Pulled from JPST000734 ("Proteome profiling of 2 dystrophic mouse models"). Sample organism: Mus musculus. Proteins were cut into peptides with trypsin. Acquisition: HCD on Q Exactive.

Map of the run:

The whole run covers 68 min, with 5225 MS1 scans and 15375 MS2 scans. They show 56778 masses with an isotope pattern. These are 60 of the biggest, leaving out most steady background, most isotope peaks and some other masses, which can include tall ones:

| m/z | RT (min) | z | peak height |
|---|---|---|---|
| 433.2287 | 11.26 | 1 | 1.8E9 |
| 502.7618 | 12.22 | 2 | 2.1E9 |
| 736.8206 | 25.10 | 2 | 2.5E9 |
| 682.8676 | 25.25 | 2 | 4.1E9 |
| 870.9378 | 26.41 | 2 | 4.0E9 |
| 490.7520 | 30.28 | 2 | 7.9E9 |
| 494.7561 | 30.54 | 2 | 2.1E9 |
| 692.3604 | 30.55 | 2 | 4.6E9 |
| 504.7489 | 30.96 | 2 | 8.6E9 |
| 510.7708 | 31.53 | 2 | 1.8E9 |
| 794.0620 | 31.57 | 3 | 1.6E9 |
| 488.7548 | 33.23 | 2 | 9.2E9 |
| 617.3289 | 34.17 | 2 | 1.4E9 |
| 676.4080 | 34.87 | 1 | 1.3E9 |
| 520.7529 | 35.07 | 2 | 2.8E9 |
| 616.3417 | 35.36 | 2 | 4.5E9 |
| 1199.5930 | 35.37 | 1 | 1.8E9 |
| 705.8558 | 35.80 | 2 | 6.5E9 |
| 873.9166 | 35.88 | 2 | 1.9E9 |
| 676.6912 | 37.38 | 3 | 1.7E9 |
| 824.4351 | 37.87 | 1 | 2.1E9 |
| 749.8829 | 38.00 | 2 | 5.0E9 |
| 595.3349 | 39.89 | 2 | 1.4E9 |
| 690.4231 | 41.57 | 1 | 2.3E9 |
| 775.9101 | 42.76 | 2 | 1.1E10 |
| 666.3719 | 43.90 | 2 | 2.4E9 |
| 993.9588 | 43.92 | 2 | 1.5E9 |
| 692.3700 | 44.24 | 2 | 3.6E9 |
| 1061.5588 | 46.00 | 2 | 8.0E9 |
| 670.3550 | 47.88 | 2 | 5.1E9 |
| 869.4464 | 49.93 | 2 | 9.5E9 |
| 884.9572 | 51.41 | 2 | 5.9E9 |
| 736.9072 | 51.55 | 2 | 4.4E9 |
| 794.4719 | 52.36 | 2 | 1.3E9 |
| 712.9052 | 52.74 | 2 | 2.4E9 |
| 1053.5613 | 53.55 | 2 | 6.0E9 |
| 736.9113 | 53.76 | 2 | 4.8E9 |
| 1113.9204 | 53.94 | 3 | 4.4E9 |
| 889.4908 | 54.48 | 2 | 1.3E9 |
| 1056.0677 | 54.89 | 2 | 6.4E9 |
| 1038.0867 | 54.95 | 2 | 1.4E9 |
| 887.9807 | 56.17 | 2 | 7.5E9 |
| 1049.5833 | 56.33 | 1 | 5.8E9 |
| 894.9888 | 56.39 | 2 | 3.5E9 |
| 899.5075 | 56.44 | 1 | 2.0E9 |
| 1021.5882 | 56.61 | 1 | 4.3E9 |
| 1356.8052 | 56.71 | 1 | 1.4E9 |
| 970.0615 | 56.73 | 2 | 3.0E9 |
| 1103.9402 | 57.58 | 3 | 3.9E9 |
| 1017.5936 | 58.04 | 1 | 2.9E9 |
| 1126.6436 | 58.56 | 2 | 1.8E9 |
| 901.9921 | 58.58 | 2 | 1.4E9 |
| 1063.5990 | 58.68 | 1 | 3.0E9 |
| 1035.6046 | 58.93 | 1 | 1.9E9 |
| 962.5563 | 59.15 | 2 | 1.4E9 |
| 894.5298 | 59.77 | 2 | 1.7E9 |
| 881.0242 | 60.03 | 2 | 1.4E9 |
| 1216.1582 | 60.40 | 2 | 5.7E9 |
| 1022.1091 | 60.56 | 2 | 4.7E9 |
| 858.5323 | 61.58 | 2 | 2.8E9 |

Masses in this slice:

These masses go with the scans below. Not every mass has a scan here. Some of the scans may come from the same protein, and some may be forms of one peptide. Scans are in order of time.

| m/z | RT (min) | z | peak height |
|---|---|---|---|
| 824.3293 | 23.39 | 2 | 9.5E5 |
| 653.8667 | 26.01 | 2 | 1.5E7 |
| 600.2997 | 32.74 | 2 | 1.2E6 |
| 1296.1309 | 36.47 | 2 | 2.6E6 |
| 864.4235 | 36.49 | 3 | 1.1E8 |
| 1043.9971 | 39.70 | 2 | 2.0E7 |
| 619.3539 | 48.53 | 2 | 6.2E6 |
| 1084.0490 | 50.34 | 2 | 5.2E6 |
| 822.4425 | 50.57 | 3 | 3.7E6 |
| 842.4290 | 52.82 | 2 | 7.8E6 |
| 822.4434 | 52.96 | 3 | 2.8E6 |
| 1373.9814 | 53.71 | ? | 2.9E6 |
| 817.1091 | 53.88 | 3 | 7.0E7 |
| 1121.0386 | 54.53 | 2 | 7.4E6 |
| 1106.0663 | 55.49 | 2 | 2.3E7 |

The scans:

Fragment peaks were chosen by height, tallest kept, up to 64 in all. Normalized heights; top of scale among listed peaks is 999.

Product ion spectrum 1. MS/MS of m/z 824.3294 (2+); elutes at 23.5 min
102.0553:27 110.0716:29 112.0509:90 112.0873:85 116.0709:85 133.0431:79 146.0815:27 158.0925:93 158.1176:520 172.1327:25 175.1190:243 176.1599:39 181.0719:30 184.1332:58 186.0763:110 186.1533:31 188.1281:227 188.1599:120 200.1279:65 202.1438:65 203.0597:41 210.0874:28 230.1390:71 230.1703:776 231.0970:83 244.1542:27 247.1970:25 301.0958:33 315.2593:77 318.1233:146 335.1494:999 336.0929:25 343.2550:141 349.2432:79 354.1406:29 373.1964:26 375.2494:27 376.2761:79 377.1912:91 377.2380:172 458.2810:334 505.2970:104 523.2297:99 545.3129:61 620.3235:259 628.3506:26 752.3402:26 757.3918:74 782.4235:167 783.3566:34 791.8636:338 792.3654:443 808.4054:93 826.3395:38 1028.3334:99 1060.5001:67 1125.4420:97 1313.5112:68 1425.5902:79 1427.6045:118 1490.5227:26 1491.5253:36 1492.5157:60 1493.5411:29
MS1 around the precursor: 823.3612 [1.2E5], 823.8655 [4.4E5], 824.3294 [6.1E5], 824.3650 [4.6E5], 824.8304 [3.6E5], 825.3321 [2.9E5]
Matched peaks: 175.1190 = y1, 335.1494 = y2, 1028.3334 = y9, 377.2380 = b1, 505.2970 = b2, 620.3235 = b3, 1313.5112 = b10, 158.0925 = y1-NH3, 318.1233 = y2-NH3, 349.2432 = a1, 112.0873 = Imm-R-NH3, 133.0431 = Imm-C(cam), 230.1703 = whole tag
Match: [+229.1629]-FQDC[+57.0215]C[+57.0215]SGGGDC[+57.0215]R 90%

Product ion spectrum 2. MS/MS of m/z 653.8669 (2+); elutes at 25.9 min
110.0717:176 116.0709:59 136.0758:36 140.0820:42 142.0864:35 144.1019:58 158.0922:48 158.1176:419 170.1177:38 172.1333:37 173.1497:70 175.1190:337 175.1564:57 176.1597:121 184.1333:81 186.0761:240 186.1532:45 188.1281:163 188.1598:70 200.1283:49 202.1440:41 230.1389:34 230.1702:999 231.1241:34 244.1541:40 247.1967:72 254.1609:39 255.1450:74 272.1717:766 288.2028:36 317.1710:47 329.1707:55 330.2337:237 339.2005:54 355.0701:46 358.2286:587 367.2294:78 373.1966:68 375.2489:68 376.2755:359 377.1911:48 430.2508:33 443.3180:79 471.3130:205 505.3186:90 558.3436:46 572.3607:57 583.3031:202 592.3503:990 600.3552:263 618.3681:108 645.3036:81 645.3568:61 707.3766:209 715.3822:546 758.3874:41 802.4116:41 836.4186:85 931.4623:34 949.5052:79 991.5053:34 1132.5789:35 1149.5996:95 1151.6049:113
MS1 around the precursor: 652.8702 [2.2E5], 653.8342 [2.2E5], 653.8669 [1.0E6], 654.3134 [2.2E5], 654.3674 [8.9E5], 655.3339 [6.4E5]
Matched peaks: 376.2755 = y1, 505.3186 = y2, 592.3503 = y3, 707.3766 = y4, 836.4186 = y5, 949.5052 = y6, 358.2286 = b1, 471.3130 = b2, 600.3552 = b3, 715.3822 = b4, 802.4116 = b5, 931.4623 = b6, 330.2337 = a1, 443.3180 = a2, 572.3607 = a3, 645.3568 = p-NH3++, 230.1702 = whole tag
Match: [+229.1629]-QLEN[+0.9840]SEK[+229.1629] 99%

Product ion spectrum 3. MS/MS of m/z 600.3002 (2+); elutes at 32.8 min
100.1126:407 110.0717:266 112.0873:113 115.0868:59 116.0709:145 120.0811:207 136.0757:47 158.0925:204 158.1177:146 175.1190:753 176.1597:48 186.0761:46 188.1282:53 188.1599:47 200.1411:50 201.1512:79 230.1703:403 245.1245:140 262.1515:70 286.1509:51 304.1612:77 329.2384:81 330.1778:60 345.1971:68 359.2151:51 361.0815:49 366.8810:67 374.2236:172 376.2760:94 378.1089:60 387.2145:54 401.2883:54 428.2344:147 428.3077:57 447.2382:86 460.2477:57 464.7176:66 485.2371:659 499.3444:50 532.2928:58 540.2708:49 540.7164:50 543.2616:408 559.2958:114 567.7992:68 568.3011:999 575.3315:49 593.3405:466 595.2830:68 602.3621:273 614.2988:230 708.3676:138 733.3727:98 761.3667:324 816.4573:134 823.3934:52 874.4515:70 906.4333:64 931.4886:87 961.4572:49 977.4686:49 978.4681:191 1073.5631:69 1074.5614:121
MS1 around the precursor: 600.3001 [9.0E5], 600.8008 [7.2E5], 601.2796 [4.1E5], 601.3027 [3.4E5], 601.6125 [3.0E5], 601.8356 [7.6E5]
Matched peaks: 175.1190 = y1, 262.1515 = y2, 593.3405 = y5, 708.3676 = y6, 823.3934 = y7, 158.0925 = y1-NH3, 245.1245 = y2-NH3, 575.3315 = y5-H2O, 428.2344 = b2-CH4SO, 543.2616 = b3-CH4SO, 614.2988 = b4-CH4SO, 761.3667 = b5-CH4SO, 874.4515 = b6-CH4SO, 568.3011 = p-CH4SO++, 112.0873 = Imm-R-NH3, 120.0811 = Imm-F, 230.1703 = whole tag
Match: [+229.1629]-M[+15.9949]DDAFISR 99%

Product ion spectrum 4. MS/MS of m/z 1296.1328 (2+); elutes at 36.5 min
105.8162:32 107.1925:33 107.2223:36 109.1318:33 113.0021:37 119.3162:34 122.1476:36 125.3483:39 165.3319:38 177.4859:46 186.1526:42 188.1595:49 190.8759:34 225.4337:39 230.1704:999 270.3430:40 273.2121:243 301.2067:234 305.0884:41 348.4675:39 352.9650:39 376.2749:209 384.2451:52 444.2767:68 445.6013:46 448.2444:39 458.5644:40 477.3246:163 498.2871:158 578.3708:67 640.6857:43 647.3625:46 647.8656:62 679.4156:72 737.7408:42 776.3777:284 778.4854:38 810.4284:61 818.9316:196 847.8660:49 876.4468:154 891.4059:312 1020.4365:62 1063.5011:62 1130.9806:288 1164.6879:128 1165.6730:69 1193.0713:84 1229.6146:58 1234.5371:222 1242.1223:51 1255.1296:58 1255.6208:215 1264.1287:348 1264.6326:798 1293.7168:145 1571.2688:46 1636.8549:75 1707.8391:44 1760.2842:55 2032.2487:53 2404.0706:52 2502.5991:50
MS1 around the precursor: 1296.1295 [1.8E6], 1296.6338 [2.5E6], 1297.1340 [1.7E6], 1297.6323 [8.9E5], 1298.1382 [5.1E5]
Matched peaks: 376.2749 = y1, 477.3246 = y2, 578.3708 = y3, 679.4156 = y4, 778.4854 = y5, 1293.7168 = y9, 647.3625 = y9++, 1636.8549 = y12, 818.9316 = y12++, 876.4468 = y13++, 301.2067 = b1, 448.2444 = b2, 1063.5011 = y16-H2O++, 384.2451 = b2-CH4SO, 498.2871 = b3-CH4SO, 776.3777 = b5-CH4SO, 891.4059 = b6-CH4SO, 1234.5371 = b9-CH4SO, 273.2121 = a1, 1264.1287 = p-CH4SO++, 230.1704 = whole tag, 647.8656 = y9++ M+1, 1264.6326 = p-CH4SO++ M+1
Match: [+229.1629]-AM[+15.9949]NYDDEVDETREVTTTK[+229.1629] 99%

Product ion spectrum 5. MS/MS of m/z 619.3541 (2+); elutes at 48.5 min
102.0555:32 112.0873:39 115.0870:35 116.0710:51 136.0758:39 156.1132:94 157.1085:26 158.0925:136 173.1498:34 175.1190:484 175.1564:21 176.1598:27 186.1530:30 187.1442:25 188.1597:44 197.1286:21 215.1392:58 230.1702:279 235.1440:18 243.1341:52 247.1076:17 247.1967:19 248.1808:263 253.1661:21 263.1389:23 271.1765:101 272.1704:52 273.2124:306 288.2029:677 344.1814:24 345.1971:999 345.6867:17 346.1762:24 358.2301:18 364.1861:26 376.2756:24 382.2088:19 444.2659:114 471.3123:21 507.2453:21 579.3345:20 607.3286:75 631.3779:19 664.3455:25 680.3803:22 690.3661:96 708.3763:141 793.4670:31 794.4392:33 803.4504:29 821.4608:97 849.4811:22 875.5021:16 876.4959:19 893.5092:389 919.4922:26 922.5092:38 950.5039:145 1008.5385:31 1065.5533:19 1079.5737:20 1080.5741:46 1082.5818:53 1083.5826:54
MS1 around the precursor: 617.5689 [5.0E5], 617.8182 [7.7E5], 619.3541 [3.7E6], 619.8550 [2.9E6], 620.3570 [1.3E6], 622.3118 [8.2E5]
Matched peaks: 175.1190 = y1, 288.2029 = y2, 631.3779 = y5, 794.4392 = y6, 893.5092 = y7, 345.1971 = b1, 444.2659 = b2, 607.3286 = b3, 708.3763 = b4, 821.4608 = b5, 950.5039 = b6, 157.1085 = y1-H2O, 158.0925 = y1-NH3, 271.1765 = y2-NH3, 875.5021 = y7-H2O, 690.3661 = b4-H2O, 803.4504 = b5-H2O, 579.3345 = a3, 680.3803 = a4, 793.4670 = a5, 922.5092 = a6, 187.1442 = internal TL-CO, 197.1286 = internal TL-H2O, 215.1392 = internal TL, 235.1440 = internal VY-CO, 243.1341 = internal LE, 263.1389 = internal VY, 344.1814 = internal TLE, 346.1762 = internal VYT-H2O, 364.1861 = internal VYT, 507.2453 = internal YTLE, 102.0555 = Imm-E, 112.0873 = Imm-R-NH3, 136.0758 = Imm-Y, 230.1702 = whole tag
Match: [+229.1629]-N[+0.9840]VYTLEIR 99%

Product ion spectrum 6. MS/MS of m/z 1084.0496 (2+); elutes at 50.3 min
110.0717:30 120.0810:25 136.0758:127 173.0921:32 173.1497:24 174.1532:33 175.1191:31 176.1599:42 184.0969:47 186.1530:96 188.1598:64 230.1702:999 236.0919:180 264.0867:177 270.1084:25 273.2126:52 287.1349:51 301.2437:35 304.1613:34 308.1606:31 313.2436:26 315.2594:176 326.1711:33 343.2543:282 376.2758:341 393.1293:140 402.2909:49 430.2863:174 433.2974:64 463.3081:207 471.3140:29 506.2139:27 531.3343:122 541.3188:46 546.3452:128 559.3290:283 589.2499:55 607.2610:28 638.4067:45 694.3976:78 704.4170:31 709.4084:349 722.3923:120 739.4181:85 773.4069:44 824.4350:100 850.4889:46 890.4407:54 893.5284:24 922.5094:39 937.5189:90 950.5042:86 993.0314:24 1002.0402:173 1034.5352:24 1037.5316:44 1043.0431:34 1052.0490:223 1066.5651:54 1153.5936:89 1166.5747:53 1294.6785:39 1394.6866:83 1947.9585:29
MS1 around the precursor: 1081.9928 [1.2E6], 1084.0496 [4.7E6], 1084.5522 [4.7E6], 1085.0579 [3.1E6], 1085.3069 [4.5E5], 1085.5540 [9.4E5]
Matched peaks: 376.2758 = y1, 463.3081 = y2, 773.4069 = y4, 343.2543 = b1, 430.2863 = b2, 559.3290 = b3, 722.3923 = b4, 950.5042 = b5, 1037.5316 = b6, 1166.5747 = b7, 1394.6866 = b9, 546.3452 = y3-CH4SO, 709.4084 = y4-CH4SO, 824.4350 = y5-CH4SO, 937.5189 = y6-CH4SO, 1066.5651 = y7-CH4SO, 1153.5936 = y8-CH4SO, 541.3188 = b3-H2O, 315.2594 = a1, 402.2909 = a2, 531.3343 = a3, 694.3976 = a4, 922.5094 = a5, 1052.0490 = p-CH4SO++, 136.0758 = Imm-Y, 230.1702 = whole tag
Match: [+229.1629]-LSEYK[+100.0160]SELDYM[+15.9949]SK[+229.1629] 90%

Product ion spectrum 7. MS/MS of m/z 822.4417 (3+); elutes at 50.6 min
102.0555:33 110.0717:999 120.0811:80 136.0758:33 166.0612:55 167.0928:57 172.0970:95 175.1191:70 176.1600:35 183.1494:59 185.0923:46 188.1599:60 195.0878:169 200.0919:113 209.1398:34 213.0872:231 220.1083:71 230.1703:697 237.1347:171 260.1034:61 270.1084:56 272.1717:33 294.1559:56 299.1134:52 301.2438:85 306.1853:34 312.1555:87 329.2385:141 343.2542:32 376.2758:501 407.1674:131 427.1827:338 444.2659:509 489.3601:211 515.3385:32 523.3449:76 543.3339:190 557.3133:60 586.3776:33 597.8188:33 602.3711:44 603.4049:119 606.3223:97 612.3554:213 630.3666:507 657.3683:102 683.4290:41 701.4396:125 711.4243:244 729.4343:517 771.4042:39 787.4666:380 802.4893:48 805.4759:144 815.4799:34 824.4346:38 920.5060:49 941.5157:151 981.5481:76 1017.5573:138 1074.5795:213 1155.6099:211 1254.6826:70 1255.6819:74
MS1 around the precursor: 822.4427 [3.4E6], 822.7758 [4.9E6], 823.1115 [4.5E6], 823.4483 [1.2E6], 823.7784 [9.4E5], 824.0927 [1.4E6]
Matched peaks: 376.2758 = y1, 489.3601 = y2, 603.4049 = y3, 805.4759 = y4, 920.5060 = y5, 1017.5573 = y6, 1074.5795 = y7, 606.3223 = y8++, 329.2385 = b1, 444.2659 = b2, 543.3339 = b3, 630.3666 = b4, 729.4343 = b5, 941.5157 = b7, 1155.6099 = b9, 1254.6826 = b10, 586.3776 = y3-NH3, 787.4666 = y4-H2O, 612.3554 = b4-H2O, 711.4243 = b5-H2O, 301.2438 = a1, 515.3385 = a3, 602.3711 = a4, 701.4396 = a5, 167.0928 = internal HG-CO, 185.0923 = internal PD-CO, 195.0878 = internal HG, 209.1398 = internal VH-CO, 213.0872 = internal PD, 237.1347 = internal VH, 270.1084 = internal GPD, 294.1559 = internal VHG, 312.1555 = internal VPD, 407.1674 = internal HGPD, 427.1827 = internal PDVD, 110.0717 = Imm-H, 230.1703 = whole tag, 1255.6819 = b10 M+1
Match: [+229.1629]-VDVSVPDVDVHGPDW[+15.9949]NLK[+229.1629] 90%

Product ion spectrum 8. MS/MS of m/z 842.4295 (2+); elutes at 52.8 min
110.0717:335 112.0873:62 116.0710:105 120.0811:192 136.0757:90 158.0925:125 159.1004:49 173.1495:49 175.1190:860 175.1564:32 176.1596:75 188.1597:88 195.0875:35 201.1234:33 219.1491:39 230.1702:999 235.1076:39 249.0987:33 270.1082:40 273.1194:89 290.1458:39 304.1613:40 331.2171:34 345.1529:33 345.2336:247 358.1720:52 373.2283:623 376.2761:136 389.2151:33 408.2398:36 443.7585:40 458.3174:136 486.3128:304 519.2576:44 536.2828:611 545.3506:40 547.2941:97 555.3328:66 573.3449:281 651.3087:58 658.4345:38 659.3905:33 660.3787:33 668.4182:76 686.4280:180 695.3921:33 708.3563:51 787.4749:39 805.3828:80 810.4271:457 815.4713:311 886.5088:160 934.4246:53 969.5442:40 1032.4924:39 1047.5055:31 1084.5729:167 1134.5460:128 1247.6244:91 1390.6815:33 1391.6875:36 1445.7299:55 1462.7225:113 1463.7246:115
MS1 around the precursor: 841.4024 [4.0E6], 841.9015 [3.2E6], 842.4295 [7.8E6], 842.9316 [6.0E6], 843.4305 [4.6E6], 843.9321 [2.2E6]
Matched peaks: 175.1190 = y1, 290.1458 = y2, 389.2151 = y3, 536.2828 = y4, 651.3087 = y5, 373.2283 = b1, 486.3128 = b2, 573.3449 = b3, 686.4280 = b4, 815.4713 = b5, 886.5088 = b6, 158.0925 = y1-NH3, 273.1194 = y2-NH3, 519.2576 = y4-NH3, 805.3828 = y7-CH4SO, 934.4246 = y8-CH4SO, 1047.5055 = y9-CH4SO, 1134.5460 = y10-CH4SO, 1247.6244 = y11-CH4SO, 555.3328 = b3-H2O, 668.4182 = b4-H2O, 969.5442 = b7-CH4SO, 1084.5729 = b8-CH4SO, 1445.7299 = b11-CH4SO, 345.2336 = a1, 458.3174 = a2, 545.3506 = a3, 658.4345 = a4, 787.4749 = a5, 810.4271 = p-CH4SO++, 201.1234 = internal IS, 112.0873 = Imm-R-NH3, 120.0811 = Imm-F, 230.1702 = whole tag
Match: [+229.1629]-E[+14.0157]ISLEAM[+15.9949]DFVDR 90%

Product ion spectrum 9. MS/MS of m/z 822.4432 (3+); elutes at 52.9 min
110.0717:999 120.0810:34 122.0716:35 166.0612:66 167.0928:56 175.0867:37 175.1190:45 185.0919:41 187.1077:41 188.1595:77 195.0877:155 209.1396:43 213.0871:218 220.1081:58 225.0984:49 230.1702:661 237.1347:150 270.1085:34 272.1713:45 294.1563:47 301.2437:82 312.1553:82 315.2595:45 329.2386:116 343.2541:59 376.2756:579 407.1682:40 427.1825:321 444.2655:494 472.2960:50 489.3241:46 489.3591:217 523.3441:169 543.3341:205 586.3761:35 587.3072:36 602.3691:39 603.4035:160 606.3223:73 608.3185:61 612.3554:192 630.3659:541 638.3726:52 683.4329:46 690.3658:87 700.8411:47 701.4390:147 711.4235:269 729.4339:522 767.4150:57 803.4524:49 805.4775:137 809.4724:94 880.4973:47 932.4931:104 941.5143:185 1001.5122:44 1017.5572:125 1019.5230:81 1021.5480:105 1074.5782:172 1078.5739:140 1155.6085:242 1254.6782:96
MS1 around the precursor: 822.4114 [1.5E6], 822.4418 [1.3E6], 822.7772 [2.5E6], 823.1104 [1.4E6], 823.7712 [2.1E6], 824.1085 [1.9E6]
The same precursor as scan 7, but 2 min later. Shared peaks include that scan's b10, y1, y2, y3, y4, y6, y7 and y8++.
Matched peaks: 376.2756 = y1, 489.3591 = y2, 603.4035 = y3, 805.4775 = y4, 1017.5572 = y6, 1074.5782 = y7, 606.3223 = y8++, 329.2386 = b1, 444.2655 = b2, 543.3341 = b3, 630.3659 = b4, 729.4339 = b5, 941.5143 = b7, 1155.6085 = b9, 1254.6782 = b10, 586.3761 = y3-NH3, 612.3554 = b4-H2O, 711.4235 = b5-H2O, 301.2437 = a1, 602.3691 = a4, 701.4390 = a5, 167.0928 = internal HG-CO, 185.0919 = internal PD-CO, 187.1077 = internal VS, 195.0877 = internal HG, 209.1396 = internal VH-CO, 213.0871 = internal PD, 237.1347 = internal VH, 270.1085 = internal GPD, 294.1563 = internal VHG, 312.1553 = internal VPD, 407.1682 = internal HGPD, 427.1825 = internal PDVD, 110.0717 = Imm-H, 230.1702 = whole tag
Match: [+229.1629]-VDVSVPDVDVHGPDW[+15.9949]NLK[+229.1629] 75%

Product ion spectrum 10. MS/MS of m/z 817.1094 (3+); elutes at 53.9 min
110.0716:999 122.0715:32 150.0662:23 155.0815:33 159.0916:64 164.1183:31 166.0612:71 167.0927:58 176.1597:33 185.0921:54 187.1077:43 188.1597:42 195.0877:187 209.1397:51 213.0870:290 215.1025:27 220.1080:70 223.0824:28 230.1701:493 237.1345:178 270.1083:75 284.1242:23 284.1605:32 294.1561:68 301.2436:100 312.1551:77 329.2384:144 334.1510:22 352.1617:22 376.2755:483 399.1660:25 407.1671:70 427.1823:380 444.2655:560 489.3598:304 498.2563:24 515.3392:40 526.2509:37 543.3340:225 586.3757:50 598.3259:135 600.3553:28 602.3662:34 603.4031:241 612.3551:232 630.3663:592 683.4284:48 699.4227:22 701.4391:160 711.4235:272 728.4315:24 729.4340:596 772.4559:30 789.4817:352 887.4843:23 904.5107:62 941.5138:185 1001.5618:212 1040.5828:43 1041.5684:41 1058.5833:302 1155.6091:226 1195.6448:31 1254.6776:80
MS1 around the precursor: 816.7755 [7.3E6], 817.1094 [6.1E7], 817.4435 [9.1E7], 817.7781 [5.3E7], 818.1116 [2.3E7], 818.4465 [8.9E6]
Against scan 7, this peptide measures about 16.00 Da lighter. The peaks in common include scan 7's b4, b5, b7, b9, b10, y1, y2 and y3. Shifted by that mass, divided by the ion's charge: that scan's y4 to 789.4817, y5 to 904.5107, y6 to 1001.5618, y7 to 1058.5833, y8++ to 598.3259.
Matched peaks: 376.2755 = y1, 489.3598 = y2, 603.4031 = y3, 789.4817 = y4, 904.5107 = y5, 1001.5618 = y6, 1058.5833 = y7, 1195.6448 = y8, 598.3259 = y8++, 329.2384 = b1, 444.2655 = b2, 543.3340 = b3, 630.3663 = b4, 729.4340 = b5, 941.5138 = b7, 1040.5828 = b8, 1155.6091 = b9, 1254.6776 = b10, 586.3757 = y3-NH3, 772.4559 = y4-NH3, 887.4843 = y5-NH3, 612.3551 = b4-H2O, 711.4235 = b5-H2O, 301.2436 = a1, 515.3392 = a3, 701.4391 = a5, 155.0815 = internal GP, 167.0927 = internal HG-CO, 185.0921 = internal PD-CO, 187.1077 = internal VS, 195.0877 = internal HG, 209.1397 = internal VH-CO, 213.0870 = internal PD, 215.1025 = internal DV, 237.1345 = internal VH, 270.1083 = internal GPD, 284.1605 = internal SVP, 294.1561 = internal VHG, 312.1551 = internal VPD, 352.1617 = internal DVH, 399.1660 = internal PDW, 407.1671 = internal HGPD, 427.1823 = internal PDVD, 526.2509 = internal PDVDV, 110.0716 = Imm-H, 159.0916 = Imm-W, 230.1701 = whole tag
Match: [+229.1629]-VDVSVPDVDVHGPDWNLK[+229.1629] 99%

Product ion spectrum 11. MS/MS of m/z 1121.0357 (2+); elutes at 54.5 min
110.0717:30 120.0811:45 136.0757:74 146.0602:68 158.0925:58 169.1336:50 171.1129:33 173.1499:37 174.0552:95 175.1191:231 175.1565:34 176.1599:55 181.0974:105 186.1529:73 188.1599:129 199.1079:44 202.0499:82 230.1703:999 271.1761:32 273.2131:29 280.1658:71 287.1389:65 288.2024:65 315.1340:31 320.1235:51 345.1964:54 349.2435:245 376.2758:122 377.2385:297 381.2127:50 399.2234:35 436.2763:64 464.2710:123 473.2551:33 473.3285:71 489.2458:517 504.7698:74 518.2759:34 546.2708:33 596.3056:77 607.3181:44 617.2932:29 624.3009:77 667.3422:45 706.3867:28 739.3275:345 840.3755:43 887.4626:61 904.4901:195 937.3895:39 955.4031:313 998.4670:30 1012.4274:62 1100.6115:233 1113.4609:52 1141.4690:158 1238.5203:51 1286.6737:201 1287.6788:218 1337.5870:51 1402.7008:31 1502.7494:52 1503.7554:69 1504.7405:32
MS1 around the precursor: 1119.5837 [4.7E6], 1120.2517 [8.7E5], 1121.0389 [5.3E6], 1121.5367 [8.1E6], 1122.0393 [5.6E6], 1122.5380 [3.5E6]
Matched peaks: 175.1191 = y1, 288.2024 = y2, 607.3181 = y4, 706.3867 = y5, 904.4901 = y7, 1100.6115 = y9, 1286.6737 = y11, 1502.7494 = y13, 377.2385 = b1, 464.2710 = b2, 624.3009 = b3, 739.3275 = b4, 840.3755 = b5, 955.4031 = b6, 1012.4274 = b7, 1141.4690 = b8, 1238.5203 = b9, 1337.5870 = b10, 158.0925 = y1-NH3, 271.1761 = y2-NH3, 489.2458 = y3-NH3, 887.4626 = y7-NH3, 937.3895 = b6-H2O, 349.2435 = a1, 436.2763 = a2, 596.3056 = a3, 171.1129 = internal PT-CO, 181.0974 = internal PT-H2O, 199.1079 = internal PT, 320.1235 = internal TW[+31.9898], 399.2234 = internal PTVT, 617.2932 = internal PTVTW[+31.9898], 120.0811 = Imm-F, 230.1703 = whole tag, 1287.6788 = y11 M+1, 1503.7554 = y13 M+1
Match: [+229.1629]-FSC[+57.0215]DTDGEPVPTVTW[+31.9898]LR 90%

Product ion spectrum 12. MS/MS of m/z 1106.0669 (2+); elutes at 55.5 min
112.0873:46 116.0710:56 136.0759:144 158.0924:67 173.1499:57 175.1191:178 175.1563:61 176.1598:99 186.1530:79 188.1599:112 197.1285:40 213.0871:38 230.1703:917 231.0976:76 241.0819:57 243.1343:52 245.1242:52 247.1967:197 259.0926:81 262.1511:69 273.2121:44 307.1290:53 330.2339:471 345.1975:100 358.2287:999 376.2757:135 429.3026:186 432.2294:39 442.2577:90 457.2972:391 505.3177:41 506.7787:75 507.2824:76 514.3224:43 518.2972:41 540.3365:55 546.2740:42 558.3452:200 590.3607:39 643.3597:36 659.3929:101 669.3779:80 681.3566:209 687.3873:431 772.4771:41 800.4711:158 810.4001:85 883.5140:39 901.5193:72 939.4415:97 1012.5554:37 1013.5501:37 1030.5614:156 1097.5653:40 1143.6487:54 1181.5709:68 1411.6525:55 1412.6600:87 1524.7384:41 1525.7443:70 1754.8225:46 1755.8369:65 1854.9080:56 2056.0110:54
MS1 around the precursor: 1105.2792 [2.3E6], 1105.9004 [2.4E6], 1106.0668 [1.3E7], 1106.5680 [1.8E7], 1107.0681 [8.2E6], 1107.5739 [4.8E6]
Matched peaks: 175.1191 = y1, 262.1511 = y2, 518.2972 = y4, 681.3566 = y5, 810.4001 = y6, 939.4415 = y7, 1181.5709 = y9, 1411.6525 = y11, 1524.7384 = y12, 1754.8225 = y14, 358.2287 = b1, 457.2972 = b2, 558.3452 = b3, 687.3873 = b4, 800.4711 = b5, 901.5193 = b6, 1030.5614 = b7, 1143.6487 = b8, 158.0924 = y1-NH3, 245.1242 = y2-NH3, 540.3365 = b3-H2O, 669.3779 = b4-H2O, 883.5140 = b6-H2O, 1012.5554 = b7-H2O, 330.2339 = a1, 429.3026 = a2, 659.3929 = a4, 772.4771 = a5, 213.0871 = internal TE-H2O, 231.0976 = internal TE, 241.0819 = internal EE-H2O, 243.1343 = internal EI, 259.0926 = internal EE, 307.1290 = internal YE[+14.0157], 112.0873 = Imm-R-NH3, 136.0759 = Imm-Y, 230.1703 = whole tag, 1013.5501 = b7-H2O M+1, 1412.6600 = y11 M+1, 1525.7443 = y12 M+1, 1755.8369 = y14 M+1
Match: [+229.1629]-QVTEITEIEEEYE[+14.0157]ISR 85%

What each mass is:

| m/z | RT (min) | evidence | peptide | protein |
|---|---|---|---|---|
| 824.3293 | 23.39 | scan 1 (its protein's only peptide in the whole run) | [+229.1629]-FQDC[+57.0215]C[+57.0215]SGGGDC[+57.0215]R | Tor3a (rests on one peptide) |
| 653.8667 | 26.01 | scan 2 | [+229.1629]-QLEN[+0.9840]SEK[+229.1629] | Ttn |
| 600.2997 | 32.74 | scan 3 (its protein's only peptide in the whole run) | [+229.1629]-M[+15.9949]DDAFISR | Parp4 (rests on one peptide) |
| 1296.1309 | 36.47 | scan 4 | [+229.1629]-AM[+15.9949]NYDDEVDETREVTTTK[+229.1629] | Ttn |
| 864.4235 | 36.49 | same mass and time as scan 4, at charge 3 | [+229.1629]-AM[+15.9949]NYDDEVDETREVTTTK[+229.1629] | Ttn |
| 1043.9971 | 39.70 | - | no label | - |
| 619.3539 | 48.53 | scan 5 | [+229.1629]-N[+0.9840]VYTLEIR | Ttn |
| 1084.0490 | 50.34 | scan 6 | [+229.1629]-LSEYK[+100.0160]SELDYM[+15.9949]SK[+229.1629] | Ttn |
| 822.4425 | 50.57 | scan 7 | [+229.1629]-VDVSVPDVDVHGPDW[+15.9949]NLK[+229.1629] | Ahnak |
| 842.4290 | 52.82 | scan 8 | [+229.1629]-E[+14.0157]ISLEAM[+15.9949]DFVDR | Ttn |
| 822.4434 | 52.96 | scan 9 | [+229.1629]-VDVSVPDVDVHGPDW[+15.9949]NLK[+229.1629] (uncertain) | Ahnak, if the peptide is right |
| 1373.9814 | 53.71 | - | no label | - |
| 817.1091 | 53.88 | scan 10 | [+229.1629]-VDVSVPDVDVHGPDWNLK[+229.1629] | Ahnak |
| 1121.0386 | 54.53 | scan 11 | [+229.1629]-FSC[+57.0215]DTDGEPVPTVTW[+31.9898]LR | Ttn |
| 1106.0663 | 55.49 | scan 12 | [+229.1629]-QVTEITEIEEEYE[+14.0157]ISR | Ttn |

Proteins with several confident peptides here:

- Scans 2, 4, 5, 6, 8, 11 and 12: 7 peptides of Titin (Ttn, A2ASS6). These scans cover residues 33010-33027, 33262-33273, 33397-33403, 34004-34016, 34029-34044, 34369-34385 and 34976-34983 of its 35213 residues.